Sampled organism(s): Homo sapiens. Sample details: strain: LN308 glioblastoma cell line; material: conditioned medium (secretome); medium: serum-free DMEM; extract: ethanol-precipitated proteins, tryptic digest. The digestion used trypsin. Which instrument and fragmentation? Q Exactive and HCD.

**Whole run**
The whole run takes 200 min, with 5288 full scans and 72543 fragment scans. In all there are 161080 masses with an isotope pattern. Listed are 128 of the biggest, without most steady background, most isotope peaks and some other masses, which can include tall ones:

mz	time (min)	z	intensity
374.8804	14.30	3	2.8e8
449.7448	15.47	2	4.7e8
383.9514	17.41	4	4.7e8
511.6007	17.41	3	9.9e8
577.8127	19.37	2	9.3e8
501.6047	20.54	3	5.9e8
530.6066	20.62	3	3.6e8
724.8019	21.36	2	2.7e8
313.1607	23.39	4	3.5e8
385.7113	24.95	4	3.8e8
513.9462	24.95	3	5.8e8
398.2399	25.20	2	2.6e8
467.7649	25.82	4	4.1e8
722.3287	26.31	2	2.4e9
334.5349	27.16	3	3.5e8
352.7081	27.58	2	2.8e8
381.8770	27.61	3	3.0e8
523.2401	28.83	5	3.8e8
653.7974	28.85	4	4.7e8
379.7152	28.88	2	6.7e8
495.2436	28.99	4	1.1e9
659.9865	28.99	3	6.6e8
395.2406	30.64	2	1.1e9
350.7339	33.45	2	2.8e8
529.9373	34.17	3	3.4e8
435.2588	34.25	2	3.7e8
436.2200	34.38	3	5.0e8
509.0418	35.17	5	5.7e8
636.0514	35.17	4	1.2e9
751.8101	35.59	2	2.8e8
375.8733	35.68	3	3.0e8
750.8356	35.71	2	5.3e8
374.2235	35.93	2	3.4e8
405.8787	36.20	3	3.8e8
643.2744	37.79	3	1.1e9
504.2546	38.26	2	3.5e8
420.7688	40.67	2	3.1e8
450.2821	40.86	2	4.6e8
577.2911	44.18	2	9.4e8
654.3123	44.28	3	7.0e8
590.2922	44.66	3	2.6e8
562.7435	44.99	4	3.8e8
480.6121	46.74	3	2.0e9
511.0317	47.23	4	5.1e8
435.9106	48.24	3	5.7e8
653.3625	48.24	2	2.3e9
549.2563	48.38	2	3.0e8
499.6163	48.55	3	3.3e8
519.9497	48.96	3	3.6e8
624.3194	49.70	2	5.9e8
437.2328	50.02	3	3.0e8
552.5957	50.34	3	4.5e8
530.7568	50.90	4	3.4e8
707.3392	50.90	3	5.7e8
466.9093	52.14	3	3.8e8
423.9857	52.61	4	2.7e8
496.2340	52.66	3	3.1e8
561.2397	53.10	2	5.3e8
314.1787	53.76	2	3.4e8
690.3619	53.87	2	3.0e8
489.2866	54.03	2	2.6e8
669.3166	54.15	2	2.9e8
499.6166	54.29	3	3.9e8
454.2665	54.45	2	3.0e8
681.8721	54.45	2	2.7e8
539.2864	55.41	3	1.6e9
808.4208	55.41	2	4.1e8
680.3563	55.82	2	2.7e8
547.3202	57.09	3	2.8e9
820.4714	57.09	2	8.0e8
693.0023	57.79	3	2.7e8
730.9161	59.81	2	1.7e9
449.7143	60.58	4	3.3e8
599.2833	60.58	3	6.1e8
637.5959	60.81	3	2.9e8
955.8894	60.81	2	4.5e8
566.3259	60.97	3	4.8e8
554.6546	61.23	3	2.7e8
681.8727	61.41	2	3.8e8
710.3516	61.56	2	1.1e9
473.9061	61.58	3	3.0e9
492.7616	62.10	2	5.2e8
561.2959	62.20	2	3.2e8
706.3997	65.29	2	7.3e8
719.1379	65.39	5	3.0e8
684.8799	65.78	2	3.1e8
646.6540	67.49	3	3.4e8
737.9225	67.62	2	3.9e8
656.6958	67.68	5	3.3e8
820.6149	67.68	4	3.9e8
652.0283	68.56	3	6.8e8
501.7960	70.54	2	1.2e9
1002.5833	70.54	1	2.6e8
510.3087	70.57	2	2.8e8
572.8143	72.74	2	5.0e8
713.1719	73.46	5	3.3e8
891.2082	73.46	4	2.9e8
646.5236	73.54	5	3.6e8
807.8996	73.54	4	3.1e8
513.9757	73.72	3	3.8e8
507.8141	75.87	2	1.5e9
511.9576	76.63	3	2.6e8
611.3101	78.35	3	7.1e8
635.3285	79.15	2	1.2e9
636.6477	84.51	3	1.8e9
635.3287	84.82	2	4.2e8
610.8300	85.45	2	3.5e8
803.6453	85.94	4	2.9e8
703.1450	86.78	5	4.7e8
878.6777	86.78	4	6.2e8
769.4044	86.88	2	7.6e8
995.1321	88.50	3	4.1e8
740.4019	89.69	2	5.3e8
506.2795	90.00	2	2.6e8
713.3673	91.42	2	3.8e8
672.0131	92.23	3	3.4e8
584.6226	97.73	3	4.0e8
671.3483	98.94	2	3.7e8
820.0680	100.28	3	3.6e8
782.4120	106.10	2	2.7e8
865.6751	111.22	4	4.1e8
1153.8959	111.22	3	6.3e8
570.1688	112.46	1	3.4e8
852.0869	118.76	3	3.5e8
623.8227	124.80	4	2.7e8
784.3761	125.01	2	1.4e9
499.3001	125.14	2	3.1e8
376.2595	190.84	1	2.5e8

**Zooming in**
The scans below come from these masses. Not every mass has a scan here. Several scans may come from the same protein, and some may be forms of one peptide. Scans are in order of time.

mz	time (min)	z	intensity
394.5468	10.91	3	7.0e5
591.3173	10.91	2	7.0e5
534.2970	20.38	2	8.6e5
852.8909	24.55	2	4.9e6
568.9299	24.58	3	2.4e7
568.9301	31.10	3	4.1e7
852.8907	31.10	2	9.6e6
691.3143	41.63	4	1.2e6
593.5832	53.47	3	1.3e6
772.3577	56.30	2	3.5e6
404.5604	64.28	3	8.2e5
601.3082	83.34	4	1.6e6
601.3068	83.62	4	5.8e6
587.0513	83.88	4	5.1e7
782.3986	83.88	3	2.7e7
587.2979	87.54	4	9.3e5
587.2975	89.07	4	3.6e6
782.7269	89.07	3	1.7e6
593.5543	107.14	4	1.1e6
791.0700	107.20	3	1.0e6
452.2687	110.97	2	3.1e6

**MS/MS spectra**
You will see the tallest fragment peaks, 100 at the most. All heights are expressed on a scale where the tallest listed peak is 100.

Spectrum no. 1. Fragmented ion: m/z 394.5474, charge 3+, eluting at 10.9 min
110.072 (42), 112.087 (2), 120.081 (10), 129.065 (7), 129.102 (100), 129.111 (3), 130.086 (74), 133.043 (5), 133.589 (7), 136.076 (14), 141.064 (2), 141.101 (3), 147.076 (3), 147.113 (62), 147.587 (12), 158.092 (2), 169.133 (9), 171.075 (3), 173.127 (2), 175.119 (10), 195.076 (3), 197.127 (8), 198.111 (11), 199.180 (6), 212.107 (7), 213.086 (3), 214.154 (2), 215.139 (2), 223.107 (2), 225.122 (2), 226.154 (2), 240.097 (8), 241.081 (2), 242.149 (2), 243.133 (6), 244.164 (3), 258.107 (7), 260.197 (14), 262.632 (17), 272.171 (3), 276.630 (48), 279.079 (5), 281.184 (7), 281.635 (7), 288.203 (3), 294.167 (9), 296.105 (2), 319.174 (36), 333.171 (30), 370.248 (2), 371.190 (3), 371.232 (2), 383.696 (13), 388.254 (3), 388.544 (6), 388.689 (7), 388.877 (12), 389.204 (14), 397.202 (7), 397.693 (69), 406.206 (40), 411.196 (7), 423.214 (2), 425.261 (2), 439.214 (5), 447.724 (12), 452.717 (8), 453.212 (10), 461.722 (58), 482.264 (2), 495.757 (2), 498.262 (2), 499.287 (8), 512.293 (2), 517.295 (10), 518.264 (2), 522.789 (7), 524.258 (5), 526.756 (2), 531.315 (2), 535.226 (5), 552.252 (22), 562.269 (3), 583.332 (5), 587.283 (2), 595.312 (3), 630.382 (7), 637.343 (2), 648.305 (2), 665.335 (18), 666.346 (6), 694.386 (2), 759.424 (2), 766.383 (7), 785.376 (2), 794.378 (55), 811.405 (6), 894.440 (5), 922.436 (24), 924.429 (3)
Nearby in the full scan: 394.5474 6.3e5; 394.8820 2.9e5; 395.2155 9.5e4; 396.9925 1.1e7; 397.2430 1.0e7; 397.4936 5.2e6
Assignments: y(1) (147.113); y(2) (260.197); y(3) (388.254); y(4) (517.295); y(5) (630.382); y(6) (759.424); y(8)++ (522.789); b(2) (294.167); b(2)++ (147.587); b(3) (423.214); b(3)++ (212.107); b(4) (552.252); b(4)++ (276.630); b(5) (665.335); b(5)++ (333.171); b(6) (794.378); b(6)++ (397.693); b(7) (922.436); b(7)++ (461.722); b(8)++ (518.264); y(1)-H2O (129.102); y(1)-NH3 (130.086); y(3)-H2O (370.248); y(3)-NH3 (371.232); y(4)-H2O (499.287); b(4)-NH3 (535.226); b(5)-NH3 (648.305); b(6)-H2O++ (388.689); b(7)-H2O++ (452.717); b(7)-NH3++ (453.212); a(4) (524.258); a(5) (637.343); a(6) (766.383); a(7) (894.440); parent-H2O+++ (388.544); int(QL-CO) (214.154); int(EL-CO) (215.139); int(EL-H2O) (225.122); int(EQ-H2O) (240.097); int(QL) (242.149); int(EL) (243.133); int(EQ) (258.107); int(LEQ) (371.190); H immonium (110.072); R-NH3 immonium (112.087)
Best candidate: HREELEQLK, confident

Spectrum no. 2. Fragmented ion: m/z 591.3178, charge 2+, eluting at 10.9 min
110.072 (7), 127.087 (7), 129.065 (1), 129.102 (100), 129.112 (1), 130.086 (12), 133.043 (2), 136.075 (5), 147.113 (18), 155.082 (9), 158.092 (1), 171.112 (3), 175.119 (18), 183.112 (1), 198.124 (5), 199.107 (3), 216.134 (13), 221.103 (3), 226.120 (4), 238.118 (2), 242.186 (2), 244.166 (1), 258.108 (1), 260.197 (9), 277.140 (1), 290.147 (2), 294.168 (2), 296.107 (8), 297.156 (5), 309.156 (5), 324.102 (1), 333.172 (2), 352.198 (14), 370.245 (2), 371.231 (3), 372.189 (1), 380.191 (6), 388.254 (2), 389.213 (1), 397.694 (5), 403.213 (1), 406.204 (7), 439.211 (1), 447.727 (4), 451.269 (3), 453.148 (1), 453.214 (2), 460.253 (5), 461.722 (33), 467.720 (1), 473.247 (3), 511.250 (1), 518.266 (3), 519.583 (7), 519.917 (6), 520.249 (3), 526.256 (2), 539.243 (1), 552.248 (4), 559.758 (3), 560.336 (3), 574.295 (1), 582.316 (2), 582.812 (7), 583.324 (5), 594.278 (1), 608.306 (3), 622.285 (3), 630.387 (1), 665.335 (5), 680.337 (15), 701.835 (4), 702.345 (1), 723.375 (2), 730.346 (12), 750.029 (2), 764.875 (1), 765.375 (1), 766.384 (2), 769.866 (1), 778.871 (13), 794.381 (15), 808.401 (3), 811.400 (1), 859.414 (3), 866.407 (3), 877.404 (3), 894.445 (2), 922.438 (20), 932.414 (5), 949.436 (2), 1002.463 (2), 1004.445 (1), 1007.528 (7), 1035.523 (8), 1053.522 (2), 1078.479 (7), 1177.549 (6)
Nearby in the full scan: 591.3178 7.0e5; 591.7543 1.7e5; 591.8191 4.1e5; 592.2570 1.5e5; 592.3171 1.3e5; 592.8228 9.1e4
The same neutral mass as scan 1, in a different charge state and at about the same time. Shared peaks include that scan's b(6)++, b(7), b(7)++, b(8)++, y(1), y(2), y(3) and y(5).
Assignments: y(1) (147.113); y(2) (260.197); y(3) (388.254); y(5) (630.387); b(2) (294.168); b(4) (552.248); b(5) (665.335); b(5)++ (333.172); b(6) (794.381); b(6)++ (397.694); b(7) (922.438); b(7)++ (461.722); b(8) (1035.523); b(8)++ (518.266); y(1)-H2O (129.102); y(1)-NH3 (130.086); y(2)-H2O (242.186); y(3)-H2O (370.245); y(3)-NH3 (371.231); b(2)-NH3 (277.140); b(7)-NH3++ (453.214); a(6) (766.384); a(7) (894.445); a(8) (1007.528); parent-H2O++ (582.316); H immonium (110.072); R immonium (129.112)
Best candidate: HREELEQLK, confident

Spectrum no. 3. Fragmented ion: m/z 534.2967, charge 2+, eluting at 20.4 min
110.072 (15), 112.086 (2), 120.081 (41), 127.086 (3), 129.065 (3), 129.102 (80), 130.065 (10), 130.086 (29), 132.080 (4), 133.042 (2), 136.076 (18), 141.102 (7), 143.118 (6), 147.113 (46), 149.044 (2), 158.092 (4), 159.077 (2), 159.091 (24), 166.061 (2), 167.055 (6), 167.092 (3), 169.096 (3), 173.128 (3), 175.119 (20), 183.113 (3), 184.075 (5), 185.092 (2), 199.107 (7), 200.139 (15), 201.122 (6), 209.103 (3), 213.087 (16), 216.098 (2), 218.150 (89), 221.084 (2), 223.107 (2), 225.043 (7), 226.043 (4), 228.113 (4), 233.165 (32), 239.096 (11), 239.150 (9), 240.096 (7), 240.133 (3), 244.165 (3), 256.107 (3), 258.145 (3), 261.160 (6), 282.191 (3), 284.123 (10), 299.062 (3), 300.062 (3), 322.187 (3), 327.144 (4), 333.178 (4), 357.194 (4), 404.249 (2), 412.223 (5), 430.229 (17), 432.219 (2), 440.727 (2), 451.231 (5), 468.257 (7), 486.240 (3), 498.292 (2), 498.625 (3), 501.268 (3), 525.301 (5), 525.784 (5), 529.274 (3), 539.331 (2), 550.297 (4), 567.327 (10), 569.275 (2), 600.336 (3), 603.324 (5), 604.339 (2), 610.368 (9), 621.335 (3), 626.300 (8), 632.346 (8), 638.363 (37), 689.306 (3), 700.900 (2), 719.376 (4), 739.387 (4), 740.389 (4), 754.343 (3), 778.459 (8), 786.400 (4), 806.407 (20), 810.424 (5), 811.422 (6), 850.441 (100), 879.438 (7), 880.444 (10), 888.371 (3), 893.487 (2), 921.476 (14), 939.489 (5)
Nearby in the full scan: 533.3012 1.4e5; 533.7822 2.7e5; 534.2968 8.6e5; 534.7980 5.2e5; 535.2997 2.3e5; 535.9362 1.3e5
Assignments: y(1) (147.113); y(2) (218.150); y(3) (333.178); y(4) (430.229); y(5) (501.268); y(6) (600.336); y(8) (786.400); b(2) (282.191); b(4) (468.257); b(5) (567.327); b(6) (638.363); b(8) (850.441); b(9) (921.476); y(1)-H2O (129.102); y(1)-NH3 (130.086); y(2)-H2O (200.139); y(2)-NH3 (201.122); y(4)-H2O (412.223); b(3)-NH3 (322.187); b(4)-NH3 (451.231); b(5)-NH3 (550.297); b(6)-NH3 (621.335); a(5) (539.331); a(6) (610.368); a(9) (893.487); parent-NH3++ (525.784); int(AP-CO) (141.102); int(AP) (169.096); int(PD-CO) (185.092); int(PD) (213.087); int(APD) (284.123); R-NH3 immonium (112.086)
Best candidate: (+26.02)-VRGEVAPDAK, fairly confident

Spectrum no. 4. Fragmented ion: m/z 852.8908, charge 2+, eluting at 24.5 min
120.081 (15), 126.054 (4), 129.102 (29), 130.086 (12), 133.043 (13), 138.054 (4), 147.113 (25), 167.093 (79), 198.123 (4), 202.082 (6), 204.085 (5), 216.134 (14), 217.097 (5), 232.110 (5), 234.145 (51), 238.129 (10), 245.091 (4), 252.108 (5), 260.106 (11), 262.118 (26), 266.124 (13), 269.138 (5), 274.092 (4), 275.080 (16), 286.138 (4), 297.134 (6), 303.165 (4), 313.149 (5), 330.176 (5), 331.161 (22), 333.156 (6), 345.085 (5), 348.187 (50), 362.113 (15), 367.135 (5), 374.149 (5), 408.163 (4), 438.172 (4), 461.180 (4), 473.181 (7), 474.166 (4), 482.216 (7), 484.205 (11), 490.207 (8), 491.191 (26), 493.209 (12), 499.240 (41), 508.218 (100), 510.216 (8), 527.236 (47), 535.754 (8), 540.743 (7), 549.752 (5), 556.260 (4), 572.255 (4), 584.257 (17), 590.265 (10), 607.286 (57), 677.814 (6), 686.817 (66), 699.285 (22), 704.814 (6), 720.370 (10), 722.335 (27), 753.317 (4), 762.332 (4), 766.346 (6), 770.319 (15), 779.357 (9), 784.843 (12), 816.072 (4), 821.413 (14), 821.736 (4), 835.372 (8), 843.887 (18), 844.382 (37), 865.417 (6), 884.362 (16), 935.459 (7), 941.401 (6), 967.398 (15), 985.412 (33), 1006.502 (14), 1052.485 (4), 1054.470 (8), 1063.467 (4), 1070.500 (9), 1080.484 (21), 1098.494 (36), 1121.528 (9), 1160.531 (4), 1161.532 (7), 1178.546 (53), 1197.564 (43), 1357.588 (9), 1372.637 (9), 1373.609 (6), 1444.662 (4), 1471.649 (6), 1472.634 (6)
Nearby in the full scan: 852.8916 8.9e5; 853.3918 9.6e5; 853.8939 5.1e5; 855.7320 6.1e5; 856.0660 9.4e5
Assignments: y(1) (147.113); y(2) (234.145); y(3) (348.187); y(4) (508.218); y(5) (607.286); y(6) (720.370); y(7) (821.413); y(8) (935.459); y(9) (1006.502); y(10) (1121.528); y(11) (1178.546); y(12) (1372.637); y(12)++ (686.817); y(13)++ (722.335); y(14)++ (779.357); b(2) (262.118); b(3) (333.156); b(4) (527.236); b(5) (584.257); b(6) (699.285); b(7) (770.319); b(8) (884.362); b(9) (985.412); b(9)++ (493.209); b(10) (1098.494); b(10)++ (549.752); b(11) (1197.564); b(12) (1357.588); b(13) (1471.649); y(1)-H2O (129.102); y(1)-NH3 (130.086); y(2)-H2O (216.134); y(3)-H2O (330.176); y(3)-NH3 (331.161); y(4)-H2O (490.207); y(4)-NH3 (491.191); y(5)-NH3 (590.265); y(11)-H2O (1160.531); y(12)-H2O++ (677.814); b(2)-NH3 (245.091); b(9)-H2O (967.398); b(9)-H2O++ (484.205); b(10)-H2O (1080.484); b(10)-H2O++ (540.743); a(4) (499.240); a(5) (556.260); a(10) (1070.500); parent-H2O++ (843.887); parent-NH3++ (844.382); int(NS) (202.082); int(VC(+57.02)-CO) (232.110); int(AH(+57.02)-CO) (238.129); int(H(+57.02)G) (252.108); int(VC(+57.02)) (260.106); int(AH(+57.02)) (266.124); int(C(+57.02)N) (275.080); int(C(+57.02)NS) (362.113); int(H(+57.02)GD) (367.135); int(VC(+57.02)N) (374.149); int(AH(+57.02)GD) (438.172); int(VC(+57.02)NS) (461.180); F immonium (120.081); C(cam) immonium (133.043)
Best candidate: FNAH(+57.02)GDANTIVC(+57.02)NSK, fairly confident

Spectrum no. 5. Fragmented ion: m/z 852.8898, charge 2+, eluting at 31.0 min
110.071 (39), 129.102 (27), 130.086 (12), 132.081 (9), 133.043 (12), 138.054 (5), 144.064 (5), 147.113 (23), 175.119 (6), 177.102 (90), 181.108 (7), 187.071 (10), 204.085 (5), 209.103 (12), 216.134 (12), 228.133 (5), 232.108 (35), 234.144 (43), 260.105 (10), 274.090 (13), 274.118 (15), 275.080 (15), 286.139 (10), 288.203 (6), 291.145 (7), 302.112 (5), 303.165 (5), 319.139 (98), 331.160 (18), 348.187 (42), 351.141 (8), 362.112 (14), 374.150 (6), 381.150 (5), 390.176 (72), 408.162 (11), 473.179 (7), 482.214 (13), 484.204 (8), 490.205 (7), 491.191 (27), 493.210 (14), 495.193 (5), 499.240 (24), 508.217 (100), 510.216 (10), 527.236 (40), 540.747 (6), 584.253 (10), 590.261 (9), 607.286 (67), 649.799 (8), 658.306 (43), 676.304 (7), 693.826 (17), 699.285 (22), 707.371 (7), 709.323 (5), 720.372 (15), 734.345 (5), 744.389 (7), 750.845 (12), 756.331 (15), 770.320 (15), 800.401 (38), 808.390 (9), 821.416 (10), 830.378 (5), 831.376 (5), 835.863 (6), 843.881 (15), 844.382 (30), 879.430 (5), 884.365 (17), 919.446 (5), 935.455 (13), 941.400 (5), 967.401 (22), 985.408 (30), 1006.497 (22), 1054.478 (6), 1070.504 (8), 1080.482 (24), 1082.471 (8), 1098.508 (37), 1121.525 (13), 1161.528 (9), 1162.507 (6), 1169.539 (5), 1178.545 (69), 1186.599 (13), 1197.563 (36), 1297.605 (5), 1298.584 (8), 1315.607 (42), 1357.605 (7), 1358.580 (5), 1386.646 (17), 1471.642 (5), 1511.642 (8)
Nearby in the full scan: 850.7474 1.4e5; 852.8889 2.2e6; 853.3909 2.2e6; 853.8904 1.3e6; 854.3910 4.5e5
Same precursor as scan 4, but 7 min later. A modification may sit on another residue here, which would move the fragments between the two sites. Recurring here: that scan's y(4), y(5), y(6), y(7), y(8), y(9), y(10) and y(11).
Assignments: y(1) (147.113); y(2) (234.144); y(3) (348.187); y(4) (508.217); y(5) (607.286); y(6) (720.372); y(7) (821.416); y(8) (935.455); y(9) (1006.497); y(10) (1121.525); y(11) (1178.545); y(12) (1315.607); y(12)++ (658.306); y(13) (1386.646); y(13)++ (693.826); y(14)++ (750.845); b(2) (319.139); b(3) (390.176); b(4) (527.236); b(5) (584.253); b(6) (699.285); b(7) (770.320); b(8) (884.365); b(9) (985.408); b(9)++ (493.210); b(11) (1197.563); b(12) (1357.605); b(13) (1471.642); y(1)-H2O (129.102); y(1)-NH3 (130.086); y(2)-H2O (216.134); y(3)-NH3 (331.160); y(4)-H2O (490.205); y(4)-NH3 (491.191); y(5)-NH3 (590.261); y(11)-NH3 (1161.528); y(12)-H2O (1297.605); y(12)-NH3 (1298.584); y(12)-NH3++ (649.799); b(2)-NH3 (302.112); b(9)-H2O (967.401); b(9)-H2O++ (484.204); b(10)-H2O (1080.482); b(10)-H2O++ (540.747); a(1) (177.102); a(2) (291.145); a(4) (499.240); parent-H2O++ (843.881); parent-NH3++ (844.382); int(AH-CO) (181.108); int(DA) (187.071); int(AH) (209.103); int(VC(+57.02)) (260.105); int(C(+57.02)N) (275.080); int(C(+57.02)NS) (362.112); int(VC(+57.02)N) (374.150); int(AHGD) (381.150); H immonium (110.071); C(cam) immonium (133.043)
Best candidate: (+57.02)-FNAHGDANTIVC(+57.02)NSK, fairly confident

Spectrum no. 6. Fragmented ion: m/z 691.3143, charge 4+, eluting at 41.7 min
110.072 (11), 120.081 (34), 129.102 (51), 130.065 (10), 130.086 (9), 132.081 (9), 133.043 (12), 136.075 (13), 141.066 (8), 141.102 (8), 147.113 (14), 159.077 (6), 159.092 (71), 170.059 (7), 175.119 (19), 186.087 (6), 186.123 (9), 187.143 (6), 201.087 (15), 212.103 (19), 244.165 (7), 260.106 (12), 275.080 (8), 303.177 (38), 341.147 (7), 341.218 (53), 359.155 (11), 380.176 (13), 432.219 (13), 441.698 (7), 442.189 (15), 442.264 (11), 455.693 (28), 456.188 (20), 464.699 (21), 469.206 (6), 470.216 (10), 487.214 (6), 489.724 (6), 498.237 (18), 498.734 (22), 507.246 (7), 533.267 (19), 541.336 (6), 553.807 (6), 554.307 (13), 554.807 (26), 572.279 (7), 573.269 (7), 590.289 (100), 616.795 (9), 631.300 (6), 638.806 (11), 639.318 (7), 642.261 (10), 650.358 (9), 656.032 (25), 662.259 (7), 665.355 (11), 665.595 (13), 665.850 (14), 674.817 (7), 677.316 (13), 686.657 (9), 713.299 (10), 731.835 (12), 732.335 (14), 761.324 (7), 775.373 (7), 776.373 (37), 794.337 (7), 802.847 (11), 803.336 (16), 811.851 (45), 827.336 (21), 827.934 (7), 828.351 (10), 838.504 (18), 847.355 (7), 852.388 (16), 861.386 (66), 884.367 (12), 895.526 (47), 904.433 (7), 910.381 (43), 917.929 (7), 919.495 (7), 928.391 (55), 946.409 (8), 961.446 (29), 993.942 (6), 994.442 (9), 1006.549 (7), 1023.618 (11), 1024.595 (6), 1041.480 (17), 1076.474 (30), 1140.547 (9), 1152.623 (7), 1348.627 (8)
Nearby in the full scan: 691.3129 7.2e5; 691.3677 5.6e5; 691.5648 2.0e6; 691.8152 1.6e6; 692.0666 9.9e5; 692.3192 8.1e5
Assignments: y(1) (175.119); y(2) (303.177); y(3) (432.219); y(4) (533.267); y(5) (590.289); y(6) (776.373); y(8) (904.433); y(9) (961.446); y(10) (1076.474); y(11)++ (631.300); y(12) (1348.627); y(12)++ (674.817); y(13)++ (731.835); y(14)++ (811.851); y(15)++ (861.386); y(16)++ (917.929); b(4) (470.216); b(6) (642.261); b(7) (713.299); b(8) (827.336); b(9) (928.391); b(9)++ (464.699); b(10) (1041.480); b(11) (1140.547); b(19)++ (993.942); y(5)-H2O (572.279); y(5)-NH3 (573.269); y(6)-NH3++ (380.176); y(14)-H2O++ (802.847); y(14)-NH3++ (803.336); y(15)-H2O++ (852.388); b(9)-H2O (910.381); b(9)-H2O++ (455.693); b(9)-NH3++ (456.188); int(GT-H2O) (141.066); int(GT) (159.077); int(NA) (186.087); int(VC(+57.02)) (260.106); int(C(+57.02)N) (275.080); int(TEQ-H2O) (341.147); int(TEQ) (359.155); H immonium (110.072); F immonium (120.081); C(cam) immonium (133.043); W immonium (159.092); y(13)++ iso1 (732.335); b(19)++ iso1 (994.442)
Best candidate: FNAHGDANTIVC(+57.02)NSK(+57.02)DGGAWGTEQR, fairly confident

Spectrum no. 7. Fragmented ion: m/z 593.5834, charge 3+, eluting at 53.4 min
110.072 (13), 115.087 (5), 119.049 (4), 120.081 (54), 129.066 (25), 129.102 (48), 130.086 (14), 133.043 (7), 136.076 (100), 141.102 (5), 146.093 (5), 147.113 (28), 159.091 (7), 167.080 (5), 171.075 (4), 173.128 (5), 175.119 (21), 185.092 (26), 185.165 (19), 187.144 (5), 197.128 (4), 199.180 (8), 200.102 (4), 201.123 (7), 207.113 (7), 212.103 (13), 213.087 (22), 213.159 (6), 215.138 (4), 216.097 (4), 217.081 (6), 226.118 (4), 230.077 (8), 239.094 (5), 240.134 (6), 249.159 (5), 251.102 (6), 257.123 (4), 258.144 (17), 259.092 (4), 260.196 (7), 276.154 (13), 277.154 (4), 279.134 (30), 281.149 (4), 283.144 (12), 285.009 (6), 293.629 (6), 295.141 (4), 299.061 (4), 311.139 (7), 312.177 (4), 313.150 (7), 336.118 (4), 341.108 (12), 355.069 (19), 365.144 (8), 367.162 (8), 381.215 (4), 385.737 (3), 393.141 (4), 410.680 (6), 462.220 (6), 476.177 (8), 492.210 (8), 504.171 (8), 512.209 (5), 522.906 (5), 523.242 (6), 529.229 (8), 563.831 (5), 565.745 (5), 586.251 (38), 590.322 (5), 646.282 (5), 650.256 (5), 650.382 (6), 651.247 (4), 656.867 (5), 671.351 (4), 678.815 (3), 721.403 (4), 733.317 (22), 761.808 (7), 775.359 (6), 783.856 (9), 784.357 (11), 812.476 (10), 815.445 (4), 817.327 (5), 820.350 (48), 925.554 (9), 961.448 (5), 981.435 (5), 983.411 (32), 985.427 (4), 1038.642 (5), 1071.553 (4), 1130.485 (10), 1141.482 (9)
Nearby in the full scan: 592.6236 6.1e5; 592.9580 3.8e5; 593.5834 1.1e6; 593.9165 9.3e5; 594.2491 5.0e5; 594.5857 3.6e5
Assignments: y(1) (175.119); y(2) (312.177); y(4) (529.229); y(5) (586.251); y(5)++ (293.629); y(6) (733.317); y(6)++ (367.162); y(7) (820.350); y(7)++ (410.680); y(8) (983.411); y(8)++ (492.210); y(9) (1130.485); y(9)++ (565.745); y(13)++ (761.808); b(2) (129.066); b(3) (257.123); y(4)-NH3 (512.209); y(14)-NH3++ (817.327); int(AQ) (200.102); int(GGD) (230.077); int(YS) (251.102); int(YF-CO) (283.144); int(YF) (311.139); int(GDY) (336.118); int(GGDY) (393.141); H immonium (110.072); F immonium (120.081); C(cam) immonium (133.043); Y immonium (136.076)
Best candidate: GAQGGDYFYSFGGC(+57.02)HR, confident

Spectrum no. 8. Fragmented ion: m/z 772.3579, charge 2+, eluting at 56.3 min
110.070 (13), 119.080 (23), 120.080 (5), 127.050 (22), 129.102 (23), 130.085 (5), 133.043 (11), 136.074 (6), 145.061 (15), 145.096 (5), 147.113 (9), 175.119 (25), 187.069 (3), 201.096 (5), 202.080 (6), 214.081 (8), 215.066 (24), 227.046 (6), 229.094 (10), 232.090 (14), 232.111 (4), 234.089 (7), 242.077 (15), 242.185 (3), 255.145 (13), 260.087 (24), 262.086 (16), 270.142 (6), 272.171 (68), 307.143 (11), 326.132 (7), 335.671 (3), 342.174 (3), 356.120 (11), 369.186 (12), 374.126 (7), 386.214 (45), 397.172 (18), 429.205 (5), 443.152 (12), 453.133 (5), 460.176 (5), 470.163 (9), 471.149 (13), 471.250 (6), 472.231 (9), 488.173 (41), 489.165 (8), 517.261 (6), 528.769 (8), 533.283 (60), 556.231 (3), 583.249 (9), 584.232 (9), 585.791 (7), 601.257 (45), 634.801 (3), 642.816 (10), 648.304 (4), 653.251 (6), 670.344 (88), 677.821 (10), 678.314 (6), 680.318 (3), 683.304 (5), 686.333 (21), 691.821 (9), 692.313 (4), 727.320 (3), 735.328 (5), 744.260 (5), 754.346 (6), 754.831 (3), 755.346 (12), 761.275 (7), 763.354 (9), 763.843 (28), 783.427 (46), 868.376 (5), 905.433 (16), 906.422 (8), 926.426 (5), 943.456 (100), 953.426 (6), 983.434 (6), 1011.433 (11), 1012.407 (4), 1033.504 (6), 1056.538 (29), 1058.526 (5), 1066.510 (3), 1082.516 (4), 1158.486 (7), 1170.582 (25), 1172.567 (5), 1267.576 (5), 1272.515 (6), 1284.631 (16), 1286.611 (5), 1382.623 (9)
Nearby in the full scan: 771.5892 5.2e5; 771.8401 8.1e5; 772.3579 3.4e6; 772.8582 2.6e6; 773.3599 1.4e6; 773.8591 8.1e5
Assignments: y(1) (175.119); y(2) (272.171); y(3) (386.214); y(4) (533.283); y(5) (670.344); y(6) (783.427); y(7) (943.456); y(7)++ (472.231); y(8) (1056.538); y(8)++ (528.769); y(9) (1170.582); y(9)++ (585.791); y(10) (1284.631); y(10)++ (642.816); y(11)++ (686.333); b(2) (260.087); b(3) (374.126); b(4) (488.173); b(5) (601.257); b(8) (1011.433); y(2)-NH3 (255.145); y(3)-NH3 (369.186); y(7)-NH3 (926.426); y(11)-NH3++ (677.821); b(2)-H2O (242.077); b(3)-H2O (356.120); b(4)-H2O (470.163); b(4)-NH3 (471.149); b(5)-H2O (583.249); b(5)-NH3 (584.232); b(6)-NH3 (744.260); a(1) (145.061); a(2) (232.090); a(4) (460.176); a(8) (983.434); parent-H2O++ (763.354); parent-NH3++ (763.843); int(NN-CO) (201.096); int(SN) (202.080); int(NN) (229.094); int(SNNL) (429.205); H immonium (110.070); F immonium (120.080); C(cam) immonium (133.043)
Best candidate: (+57.02)-DSNNLC(+57.02)LHFNPR, leaning; D(+57.02)SNNLC(+57.02)LHFNPR, doubtful
Positional isomers that this scan does not fully resolve.

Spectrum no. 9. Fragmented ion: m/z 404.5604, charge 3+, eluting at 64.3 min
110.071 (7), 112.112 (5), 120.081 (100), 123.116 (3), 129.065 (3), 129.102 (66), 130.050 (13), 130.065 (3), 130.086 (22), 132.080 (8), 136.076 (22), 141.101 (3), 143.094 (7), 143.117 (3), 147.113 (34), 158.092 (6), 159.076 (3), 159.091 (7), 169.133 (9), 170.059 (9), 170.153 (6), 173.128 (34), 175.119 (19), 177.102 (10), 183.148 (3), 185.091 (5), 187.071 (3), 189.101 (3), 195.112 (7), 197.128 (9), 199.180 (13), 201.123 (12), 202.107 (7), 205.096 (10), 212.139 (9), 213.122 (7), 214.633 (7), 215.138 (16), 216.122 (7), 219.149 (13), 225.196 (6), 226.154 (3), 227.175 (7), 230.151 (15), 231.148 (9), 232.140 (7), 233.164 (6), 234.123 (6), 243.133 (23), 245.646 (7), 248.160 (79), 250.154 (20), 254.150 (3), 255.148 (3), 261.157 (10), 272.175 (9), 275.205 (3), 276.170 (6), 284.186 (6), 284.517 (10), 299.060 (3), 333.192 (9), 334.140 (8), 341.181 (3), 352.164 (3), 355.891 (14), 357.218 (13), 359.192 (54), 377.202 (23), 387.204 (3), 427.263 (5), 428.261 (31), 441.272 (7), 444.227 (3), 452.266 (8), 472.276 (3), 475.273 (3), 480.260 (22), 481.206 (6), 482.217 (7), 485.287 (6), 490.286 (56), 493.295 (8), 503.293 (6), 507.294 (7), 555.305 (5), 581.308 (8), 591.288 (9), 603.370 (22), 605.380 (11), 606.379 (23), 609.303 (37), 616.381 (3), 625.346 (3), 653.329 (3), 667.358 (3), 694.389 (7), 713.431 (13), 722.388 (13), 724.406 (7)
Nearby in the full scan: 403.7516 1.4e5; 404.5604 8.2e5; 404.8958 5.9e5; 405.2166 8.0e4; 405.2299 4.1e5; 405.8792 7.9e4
Assignments: y(1) (147.113); y(2) (248.160); y(3) (377.202); y(4) (490.286); y(4)++ (245.646); y(5) (603.370); b(2) (276.170); b(3) (333.192); b(4) (480.260); b(5) (609.303); b(6) (722.388); y(1)-H2O (129.102); y(1)-NH3 (130.086); y(2)-H2O (230.151); y(3)-H2O (359.192); y(4)-H2O (472.276); b(3)-H2O++ (158.092); b(5)-H2O (591.288); a(4) (452.266); a(5) (581.308); a(6) (694.389); int(FG-CO) (177.102); int(II-CO) (199.180); int(FG) (205.096); int(EI-CO) (215.138); int(II) (227.175); int(EI) (243.133); int(GFE) (334.140); int(FGF) (352.164); int(FGFE) (481.206); F immonium (120.081)
Best candidate: KFGFEIIETK, confident

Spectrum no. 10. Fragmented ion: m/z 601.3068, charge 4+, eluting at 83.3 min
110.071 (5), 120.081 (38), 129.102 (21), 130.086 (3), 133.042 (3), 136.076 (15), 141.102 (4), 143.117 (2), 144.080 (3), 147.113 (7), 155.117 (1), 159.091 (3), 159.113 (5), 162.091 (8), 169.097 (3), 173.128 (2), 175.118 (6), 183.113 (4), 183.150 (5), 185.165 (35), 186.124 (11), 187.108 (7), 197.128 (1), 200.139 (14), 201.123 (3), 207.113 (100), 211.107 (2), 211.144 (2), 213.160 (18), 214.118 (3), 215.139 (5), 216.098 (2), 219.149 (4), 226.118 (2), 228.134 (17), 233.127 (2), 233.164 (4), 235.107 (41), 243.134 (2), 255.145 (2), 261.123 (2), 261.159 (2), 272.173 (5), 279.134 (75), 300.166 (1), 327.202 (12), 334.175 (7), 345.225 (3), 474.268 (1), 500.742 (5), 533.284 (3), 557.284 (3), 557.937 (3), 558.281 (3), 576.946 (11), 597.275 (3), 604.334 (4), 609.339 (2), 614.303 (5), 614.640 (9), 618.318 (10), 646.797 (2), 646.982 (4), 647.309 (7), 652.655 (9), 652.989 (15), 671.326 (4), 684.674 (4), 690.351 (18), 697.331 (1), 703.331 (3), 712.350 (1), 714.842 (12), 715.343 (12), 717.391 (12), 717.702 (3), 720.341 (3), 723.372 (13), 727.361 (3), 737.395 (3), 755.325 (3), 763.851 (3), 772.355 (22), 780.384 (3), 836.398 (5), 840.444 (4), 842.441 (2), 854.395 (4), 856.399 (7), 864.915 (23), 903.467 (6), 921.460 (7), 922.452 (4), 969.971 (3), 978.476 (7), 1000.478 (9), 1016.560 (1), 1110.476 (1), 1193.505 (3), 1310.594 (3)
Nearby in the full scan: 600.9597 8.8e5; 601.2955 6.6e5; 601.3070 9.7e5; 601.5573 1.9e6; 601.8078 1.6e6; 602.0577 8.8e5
Assignments: y(1) (175.118); y(2) (272.173); y(4) (533.284); y(5) (727.361); y(6) (840.444); y(7) (1000.478); y(7)++ (500.742); y(8)++ (557.284); y(9)++ (614.303); y(10)++ (671.326); y(11)++ (714.842); y(12)++ (772.355); y(13)++ (836.398); y(13)+++ (557.937); y(14)++ (864.915); y(14)+++ (576.946); y(15)++ (921.460); y(15)+++ (614.640); y(16)++ (978.476); y(16)+++ (652.655); y(17)+++ (690.351); y(18)+++ (723.372); b(2) (235.107); b(3) (334.175); y(2)-NH3 (255.145); y(12)-NH3++ (763.851); y(14)-NH3++ (856.399); y(16)-NH3++ (969.971); a(2) (207.113); int(VL-CO) (185.165); int(GK) (186.124); int(LN-CO) (200.139); int(VL) (213.160); int(LN) (228.134); int(VLN) (327.202); int(FVLN) (474.268); H immonium (110.071); F immonium (120.081); C(cam) immonium (133.042); y(16)+++ iso1 (652.989); y(11)++ iso1 (715.343)
Best candidate: SFVLNLGKDSNNLC(+57.02)LH(+57.02)FNPR, fairly confident

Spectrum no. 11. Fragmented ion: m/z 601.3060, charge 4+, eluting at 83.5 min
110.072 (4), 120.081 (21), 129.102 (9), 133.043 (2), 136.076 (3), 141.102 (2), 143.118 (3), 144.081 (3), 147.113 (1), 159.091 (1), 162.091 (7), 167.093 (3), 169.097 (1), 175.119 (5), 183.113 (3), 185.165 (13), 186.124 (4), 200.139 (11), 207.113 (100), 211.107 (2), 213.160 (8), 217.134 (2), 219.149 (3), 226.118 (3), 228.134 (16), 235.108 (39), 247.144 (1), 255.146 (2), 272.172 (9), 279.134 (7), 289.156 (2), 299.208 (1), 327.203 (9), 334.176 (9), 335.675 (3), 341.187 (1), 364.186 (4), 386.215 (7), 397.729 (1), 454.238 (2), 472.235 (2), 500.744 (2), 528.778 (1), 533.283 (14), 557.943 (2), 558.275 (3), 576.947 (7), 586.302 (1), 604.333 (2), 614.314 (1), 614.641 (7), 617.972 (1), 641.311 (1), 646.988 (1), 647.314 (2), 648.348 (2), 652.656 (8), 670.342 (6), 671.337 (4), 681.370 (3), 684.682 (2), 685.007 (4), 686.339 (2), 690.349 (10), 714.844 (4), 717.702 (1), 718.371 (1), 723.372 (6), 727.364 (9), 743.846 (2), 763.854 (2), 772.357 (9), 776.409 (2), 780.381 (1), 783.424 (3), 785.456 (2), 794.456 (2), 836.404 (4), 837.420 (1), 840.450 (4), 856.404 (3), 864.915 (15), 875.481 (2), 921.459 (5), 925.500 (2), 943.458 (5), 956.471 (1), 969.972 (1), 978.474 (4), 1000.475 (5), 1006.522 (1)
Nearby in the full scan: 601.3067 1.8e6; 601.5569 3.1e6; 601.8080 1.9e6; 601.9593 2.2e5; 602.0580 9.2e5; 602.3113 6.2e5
Same neutral mass and time as scan 10, whose y(14)++, y(14)+++, y(15)++, y(15)+++, y(16)++, y(16)+++, y(17)+++ and y(18)+++ recur. So it is probably the same peptide, although on its own this scan gives no match.
Assignments: no ion series assigned
Best candidate: no reliable match

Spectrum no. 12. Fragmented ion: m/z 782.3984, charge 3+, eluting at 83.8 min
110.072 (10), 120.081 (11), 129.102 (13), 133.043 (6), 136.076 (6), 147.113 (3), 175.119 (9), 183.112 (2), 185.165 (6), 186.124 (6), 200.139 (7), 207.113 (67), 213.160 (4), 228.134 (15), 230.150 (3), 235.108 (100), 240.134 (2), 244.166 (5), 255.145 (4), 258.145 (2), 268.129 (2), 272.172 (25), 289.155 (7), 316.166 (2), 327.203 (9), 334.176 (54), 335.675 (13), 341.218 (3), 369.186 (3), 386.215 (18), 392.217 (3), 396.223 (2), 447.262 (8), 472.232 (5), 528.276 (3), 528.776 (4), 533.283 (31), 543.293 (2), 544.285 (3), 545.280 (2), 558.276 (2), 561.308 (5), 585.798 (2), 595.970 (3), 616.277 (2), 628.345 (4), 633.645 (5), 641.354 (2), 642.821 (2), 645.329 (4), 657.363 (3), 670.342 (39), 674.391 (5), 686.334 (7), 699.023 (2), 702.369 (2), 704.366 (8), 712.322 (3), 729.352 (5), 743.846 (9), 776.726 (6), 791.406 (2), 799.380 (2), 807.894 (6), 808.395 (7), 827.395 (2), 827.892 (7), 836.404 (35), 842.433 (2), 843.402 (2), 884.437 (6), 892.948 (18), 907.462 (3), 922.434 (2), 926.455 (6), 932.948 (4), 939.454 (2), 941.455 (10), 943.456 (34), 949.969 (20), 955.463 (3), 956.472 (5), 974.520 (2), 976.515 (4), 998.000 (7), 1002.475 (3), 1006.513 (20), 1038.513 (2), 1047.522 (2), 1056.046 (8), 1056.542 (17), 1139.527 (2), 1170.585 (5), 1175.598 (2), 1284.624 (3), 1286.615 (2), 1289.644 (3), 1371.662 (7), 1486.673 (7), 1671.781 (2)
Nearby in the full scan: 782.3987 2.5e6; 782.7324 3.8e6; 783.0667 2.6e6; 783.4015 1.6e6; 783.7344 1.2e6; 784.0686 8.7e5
Against scan 10, the neutral mass is about 57.02 Da lighter. Recurring here: that scan's b(2), b(3), y(1), y(2) and y(4). Shifted by that mass, divided by the ion's charge: that scan's y(5) to 670.342, y(7) to 943.456, y(7)++ to 472.232, y(8)++ to 528.776, y(9)++ to 585.798.
Assignments: y(1) (175.119); y(2) (272.172); y(3) (386.215); y(4) (533.283); y(5) (670.342); y(5)++ (335.675); y(6)++ (392.217); y(7) (943.456); y(7)++ (472.232); y(8) (1056.542); y(8)++ (528.776); y(9) (1170.585); y(9)++ (585.798); y(10) (1284.624); y(10)++ (642.821); y(11) (1371.662); y(11)++ (686.334); y(12) (1486.673); y(12)++ (743.846); y(13)++ (807.894); y(14)++ (836.404); y(15)++ (892.948); y(16)++ (949.969); y(17)++ (1006.513); y(18)++ (1056.046); y(18)+++ (704.366); b(2) (235.108); b(3) (334.176); b(4) (447.262); b(5) (561.308); b(6) (674.391); b(11) (1175.598); b(12) (1289.644); b(12)++ (645.329); y(2)-NH3 (255.145); y(3)-NH3 (369.186); y(13)-NH3++ (799.380); y(14)-H2O++ (827.395); y(14)-NH3++ (827.892); y(15)-NH3++ (884.437); y(16)-NH3++ (941.455); y(17)-NH3++ (998.000); y(18)-NH3++ (1047.522); b(3)-H2O (316.166); b(5)-H2O (543.293); b(6)-NH3 (657.363); a(2) (207.113); parent-NH3+++ (776.726); int(VL-CO) (185.165); int(GK) (186.124); int(LN-CO) (200.139); int(VL) (213.160); int(LN) (228.134); int(VLN) (327.203); int(LNL) (341.218); H immonium (110.072); F immonium (120.081); C(cam) immonium (133.043); y(13)++ iso1 (808.395)
Best candidate: SFVLNLGKDSNNLC(+57.02)LHFNPR, confident

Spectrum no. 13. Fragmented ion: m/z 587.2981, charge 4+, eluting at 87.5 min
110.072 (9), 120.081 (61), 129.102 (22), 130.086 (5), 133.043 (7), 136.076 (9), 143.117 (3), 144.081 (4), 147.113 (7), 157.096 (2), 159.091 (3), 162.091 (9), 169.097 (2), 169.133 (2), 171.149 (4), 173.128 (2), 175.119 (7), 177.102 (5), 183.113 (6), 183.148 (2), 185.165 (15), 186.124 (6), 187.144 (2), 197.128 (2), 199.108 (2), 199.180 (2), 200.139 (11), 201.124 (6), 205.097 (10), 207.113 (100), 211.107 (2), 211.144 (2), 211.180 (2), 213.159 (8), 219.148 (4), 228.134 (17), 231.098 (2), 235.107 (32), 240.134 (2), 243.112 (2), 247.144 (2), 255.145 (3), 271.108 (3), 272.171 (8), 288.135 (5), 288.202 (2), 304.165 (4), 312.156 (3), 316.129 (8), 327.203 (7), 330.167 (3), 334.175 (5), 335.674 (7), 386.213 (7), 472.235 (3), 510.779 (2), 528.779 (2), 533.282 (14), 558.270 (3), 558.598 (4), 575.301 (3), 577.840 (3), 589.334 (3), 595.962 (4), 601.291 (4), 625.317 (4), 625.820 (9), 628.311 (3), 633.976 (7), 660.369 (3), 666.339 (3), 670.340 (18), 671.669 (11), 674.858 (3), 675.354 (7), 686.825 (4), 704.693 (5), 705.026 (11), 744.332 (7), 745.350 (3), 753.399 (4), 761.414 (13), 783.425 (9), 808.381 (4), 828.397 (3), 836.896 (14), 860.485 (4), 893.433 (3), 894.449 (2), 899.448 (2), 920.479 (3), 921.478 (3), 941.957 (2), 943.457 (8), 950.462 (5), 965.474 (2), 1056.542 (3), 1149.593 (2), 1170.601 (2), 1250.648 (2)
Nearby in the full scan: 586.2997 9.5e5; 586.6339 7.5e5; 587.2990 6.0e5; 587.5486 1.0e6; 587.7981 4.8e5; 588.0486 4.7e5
Against scan 12, this peptide measures about 0.99 Da heavier. Shared peaks include that scan's y(3), y(4), y(5), y(5)++, y(7), y(7)++, y(8) and y(8)++. Shifted by that mass, divided by the ion's charge: that scan's y(11)++ to 686.825, y(12)++ to 744.332, y(13)++ to 808.381, y(14)++ to 836.896, y(15)++ to 893.433.
Assignments: y(1) (175.119); y(2) (272.171); y(3) (386.213); y(4) (533.282); y(5) (670.340); y(5)++ (335.674); y(6) (783.425); y(7) (943.457); y(7)++ (472.235); y(8) (1056.542); y(8)++ (528.779); y(11)++ (686.825); y(12)++ (744.332); y(13)++ (808.381); y(14)++ (836.896); y(14)+++ (558.270); y(15)++ (893.433); y(15)+++ (595.962); y(16)++ (950.462); y(16)+++ (633.976); y(17)+++ (671.669); y(18)+++ (704.693); b(2) (235.107); b(3) (334.175); y(2)-NH3 (255.145); y(16)-NH3++ (941.957); a(2) (207.113); int(VL-CO) (185.165); int(GK) (186.124); int(LN-CO) (200.139); int(VL) (213.159); int(FV-CO) (219.148); int(LN) (228.134); int(FV) (247.144); int(VLN) (327.203); H immonium (110.072); F immonium (120.081); C(cam) immonium (133.043); y(18)+++ iso1 (705.026)
Best candidate: SFVLNLGKDSN(+0.98)NLC(+57.02)LHFNPR, tentative; SFVLNLGKDSNN(+0.98)LC(+57.02)LHFNPR, tentative
Positional isomers that this scan does not fully resolve.

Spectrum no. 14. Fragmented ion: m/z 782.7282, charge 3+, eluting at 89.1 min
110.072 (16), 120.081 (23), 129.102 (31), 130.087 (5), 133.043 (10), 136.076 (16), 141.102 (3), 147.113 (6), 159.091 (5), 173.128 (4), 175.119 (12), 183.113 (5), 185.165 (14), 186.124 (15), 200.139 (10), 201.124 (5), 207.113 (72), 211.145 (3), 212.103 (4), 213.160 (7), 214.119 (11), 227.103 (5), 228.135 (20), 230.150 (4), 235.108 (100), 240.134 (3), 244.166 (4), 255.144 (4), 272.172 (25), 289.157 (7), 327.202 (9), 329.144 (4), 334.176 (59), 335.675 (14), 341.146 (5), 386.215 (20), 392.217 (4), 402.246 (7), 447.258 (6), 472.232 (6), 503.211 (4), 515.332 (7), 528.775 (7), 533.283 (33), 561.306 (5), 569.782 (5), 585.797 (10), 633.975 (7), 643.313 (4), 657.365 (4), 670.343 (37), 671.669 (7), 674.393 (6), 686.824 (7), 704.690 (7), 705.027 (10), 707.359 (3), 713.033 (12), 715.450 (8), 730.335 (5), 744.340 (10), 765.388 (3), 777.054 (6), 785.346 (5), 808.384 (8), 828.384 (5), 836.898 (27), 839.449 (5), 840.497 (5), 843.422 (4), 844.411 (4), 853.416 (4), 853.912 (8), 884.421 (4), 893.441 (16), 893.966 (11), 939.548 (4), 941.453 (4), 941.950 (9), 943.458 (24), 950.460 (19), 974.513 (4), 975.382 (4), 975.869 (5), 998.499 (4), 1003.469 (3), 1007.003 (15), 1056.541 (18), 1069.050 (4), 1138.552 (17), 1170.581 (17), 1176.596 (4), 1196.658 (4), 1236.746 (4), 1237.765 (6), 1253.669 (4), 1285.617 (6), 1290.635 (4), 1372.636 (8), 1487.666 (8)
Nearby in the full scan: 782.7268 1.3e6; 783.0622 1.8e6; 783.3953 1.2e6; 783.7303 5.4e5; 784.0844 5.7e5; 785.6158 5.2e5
Compared with scan 12, this peptide measures about 0.99 Da heavier. The peaks in common include scan 12's y(5)++, y(6)++, y(7), y(7)++, y(8), y(8)++, y(9) and y(9)++. Shifted by that mass, divided by the ion's charge: that scan's b(11) to 1176.596, b(12) to 1290.635, y(10) to 1285.617, y(10)++ to 643.313, y(11) to 1372.636.
Assignments: y(1) (175.119); y(2) (272.172); y(3) (386.215); y(4) (533.283); y(5) (670.343); y(5)++ (335.675); y(6)++ (392.217); y(7) (943.458); y(7)++ (472.232); y(8) (1056.541); y(8)++ (528.775); y(9) (1170.581); y(9)++ (585.797); y(10) (1285.617); y(10)++ (643.313); y(11) (1372.636); y(11)++ (686.824); y(12) (1487.666); y(12)++ (744.340); y(13)++ (808.384); y(14)++ (836.898); y(15)++ (893.441); y(16)++ (950.460); y(17)++ (1007.003); y(17)+++ (671.669); y(18)+++ (704.690); b(2) (235.108); b(3) (334.176); b(4) (447.258); b(5) (561.306); b(6) (674.393); b(11) (1176.596); b(12) (1290.635); y(2)-NH3 (255.144); y(14)-NH3++ (828.384); y(16)-H2O++ (941.453); y(16)-NH3++ (941.950); b(6)-NH3 (657.365); a(2) (207.113); parent-NH3+++ (777.054); int(VL-CO) (185.165); int(GK) (186.124); int(LN-CO) (200.139); int(NP) (212.103); int(VL) (213.160); int(LN) (228.135); int(VLN) (327.202); H immonium (110.072); F immonium (120.081); C(cam) immonium (133.043); y(18)+++ iso1 (705.027)
Best candidate: SFVLNLGKDSN(+0.98)NLC(+57.02)LHFNPR, confident

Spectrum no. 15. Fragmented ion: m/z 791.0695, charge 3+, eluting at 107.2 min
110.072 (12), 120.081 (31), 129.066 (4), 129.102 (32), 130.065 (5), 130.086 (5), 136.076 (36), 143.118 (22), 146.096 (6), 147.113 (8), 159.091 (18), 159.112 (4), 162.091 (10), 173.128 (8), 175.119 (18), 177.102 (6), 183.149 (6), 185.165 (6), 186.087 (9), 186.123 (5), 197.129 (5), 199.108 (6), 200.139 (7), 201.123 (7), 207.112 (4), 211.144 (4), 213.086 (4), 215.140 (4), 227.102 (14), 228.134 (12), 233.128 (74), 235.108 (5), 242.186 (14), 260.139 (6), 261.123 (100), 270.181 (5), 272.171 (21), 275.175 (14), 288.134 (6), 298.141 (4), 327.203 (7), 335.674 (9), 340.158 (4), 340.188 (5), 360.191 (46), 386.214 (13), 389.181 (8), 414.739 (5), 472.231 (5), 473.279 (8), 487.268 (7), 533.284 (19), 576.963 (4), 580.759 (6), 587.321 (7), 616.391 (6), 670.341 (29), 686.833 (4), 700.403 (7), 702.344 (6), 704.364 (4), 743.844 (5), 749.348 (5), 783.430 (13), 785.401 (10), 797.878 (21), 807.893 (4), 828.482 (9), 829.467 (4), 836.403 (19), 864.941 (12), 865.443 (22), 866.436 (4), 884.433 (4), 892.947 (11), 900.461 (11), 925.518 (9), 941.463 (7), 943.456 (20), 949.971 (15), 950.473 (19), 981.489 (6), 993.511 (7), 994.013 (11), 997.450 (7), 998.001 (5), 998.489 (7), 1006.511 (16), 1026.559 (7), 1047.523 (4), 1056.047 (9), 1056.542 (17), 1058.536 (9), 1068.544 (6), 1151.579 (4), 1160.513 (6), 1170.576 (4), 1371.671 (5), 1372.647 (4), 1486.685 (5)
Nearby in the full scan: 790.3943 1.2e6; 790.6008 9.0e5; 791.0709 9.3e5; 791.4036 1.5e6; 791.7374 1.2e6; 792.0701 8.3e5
Against scan 12, the neutral mass is about 26.01 Da heavier. The peaks in common include that scan's y(12)++, y(13)++, y(14)++, y(15)++, y(16)++, y(17)++, y(18)++ and y(18)+++. Moved by the same mass: that scan's b(2) to 261.123, b(3) to 360.191, b(4) to 473.279, b(5) to 587.321, b(6) to 700.403.
Assignments: y(1) (175.119); y(2) (272.171); y(3) (386.214); y(4) (533.284); y(5) (670.341); y(5)++ (335.674); y(6) (783.430); y(7) (943.456); y(7)++ (472.231); y(8) (1056.542); y(9) (1170.576); y(11) (1371.671); y(12) (1486.685); y(12)++ (743.844); y(13)++ (807.893); y(14)++ (836.403); y(15)++ (892.947); y(16)++ (949.971); y(17)++ (1006.511); y(18)++ (1056.047); y(18)+++ (704.364); b(2) (261.123); b(3) (360.191); b(4) (473.279); b(5) (587.321); b(6) (700.403); y(15)-NH3++ (884.433); y(16)-NH3++ (941.463); y(17)-NH3++ (998.001); y(18)-NH3++ (1047.523); a(2) (233.128); parent-NH3+++ (785.401); int(GK) (186.123); int(LN-CO) (200.139); int(LN) (228.134); int(VLN) (327.203); H immonium (110.072); F immonium (120.081); y(16)++ iso1 (950.473)
Best candidate: (+26.02)-SFVLNLGKDSNNLC(+57.02)LHFNPR, fairly confident

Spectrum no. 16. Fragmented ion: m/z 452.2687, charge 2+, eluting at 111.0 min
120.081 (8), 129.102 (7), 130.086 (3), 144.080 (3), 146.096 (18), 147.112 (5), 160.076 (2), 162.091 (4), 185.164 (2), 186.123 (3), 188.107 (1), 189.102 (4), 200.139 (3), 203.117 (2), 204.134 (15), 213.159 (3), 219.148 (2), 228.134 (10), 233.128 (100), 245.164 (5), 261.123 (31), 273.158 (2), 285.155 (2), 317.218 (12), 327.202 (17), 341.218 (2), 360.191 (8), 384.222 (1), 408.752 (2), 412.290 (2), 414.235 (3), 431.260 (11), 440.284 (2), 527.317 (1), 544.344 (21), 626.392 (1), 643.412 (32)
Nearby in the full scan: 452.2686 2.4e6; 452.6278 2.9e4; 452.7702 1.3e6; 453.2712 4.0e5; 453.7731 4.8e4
Assignments: y(1) (147.112); y(2) (204.134); y(3) (317.218); y(4) (431.260); y(5) (544.344); y(6) (643.412); b(2) (261.123); b(3) (360.191); y(1)-H2O (129.102); y(1)-NH3 (130.086); y(2)-H2O (186.123); y(4)-NH3 (414.235); y(5)-NH3 (527.317); y(6)-NH3 (626.392); a(2) (233.128); int(VL-CO) (185.164); int(LN-CO) (200.139); int(VL) (213.159); int(LN) (228.134); int(NLG) (285.155); int(VLN) (327.202); int(LNL) (341.218); int(VLNL) (440.284); F immonium (120.081)
Best candidate: (+26.02)-SFVLNLGK, leaning

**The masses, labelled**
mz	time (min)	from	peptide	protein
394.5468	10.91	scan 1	HREELEQLK	OTUD6B
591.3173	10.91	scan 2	HREELEQLK	OTUD6B
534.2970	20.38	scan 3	(+26.02)-VRGEVAPDAK	LGALS1
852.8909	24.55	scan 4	FNAH(+57.02)GDANTIVC(+57.02)NSK	LGALS1
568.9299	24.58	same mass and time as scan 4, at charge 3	FNAH(+57.02)GDANTIVC(+57.02)NSK	LGALS1
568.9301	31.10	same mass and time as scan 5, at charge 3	(+57.02)-FNAHGDANTIVC(+57.02)NSK	LGALS1
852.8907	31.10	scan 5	(+57.02)-FNAHGDANTIVC(+57.02)NSK	LGALS1
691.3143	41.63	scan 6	FNAHGDANTIVC(+57.02)NSK(+57.02)DGGAWGTEQR	LGALS1
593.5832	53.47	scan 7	GAQGGDYFYSFGGC(+57.02)HR	SRXN1
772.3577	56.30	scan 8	(+57.02)-DSNNLC(+57.02)LHFNPR (site uncertain)	LGALS1
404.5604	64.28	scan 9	KFGFEIIETK	NAA50
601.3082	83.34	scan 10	SFVLNLGKDSNNLC(+57.02)LH(+57.02)FNPR	LGALS1
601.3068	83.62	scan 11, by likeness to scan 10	SFVLNLGKDSNNLC(+57.02)LH(+57.02)FNPR	LGALS1
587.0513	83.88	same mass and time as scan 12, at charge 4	SFVLNLGKDSNNLC(+57.02)LHFNPR	LGALS1
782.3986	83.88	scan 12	SFVLNLGKDSNNLC(+57.02)LHFNPR	LGALS1
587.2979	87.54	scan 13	SFVLNLGKDSN(+0.98)NLC(+57.02)LHFNPR (site uncertain)	LGALS1
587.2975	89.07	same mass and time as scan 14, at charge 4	SFVLNLGKDSN(+0.98)NLC(+57.02)LHFNPR	LGALS1
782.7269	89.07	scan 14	SFVLNLGKDSN(+0.98)NLC(+57.02)LHFNPR	LGALS1
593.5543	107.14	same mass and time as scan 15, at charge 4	(+26.02)-SFVLNLGKDSNNLC(+57.02)LHFNPR	LGALS1
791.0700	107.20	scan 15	(+26.02)-SFVLNLGKDSNNLC(+57.02)LHFNPR	LGALS1
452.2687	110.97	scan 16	(+26.02)-SFVLNLGK (uncertain)	LGALS1, if the peptide is right

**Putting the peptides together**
- Scans 3, 4, 5, 6, 8, 10, 12, 13, 14 and 15: 5 peptides of Galectin-1 (LGALS1, P09382). These scans cover residues 20-74 of its 135 residues. Scan 16 may belong here too.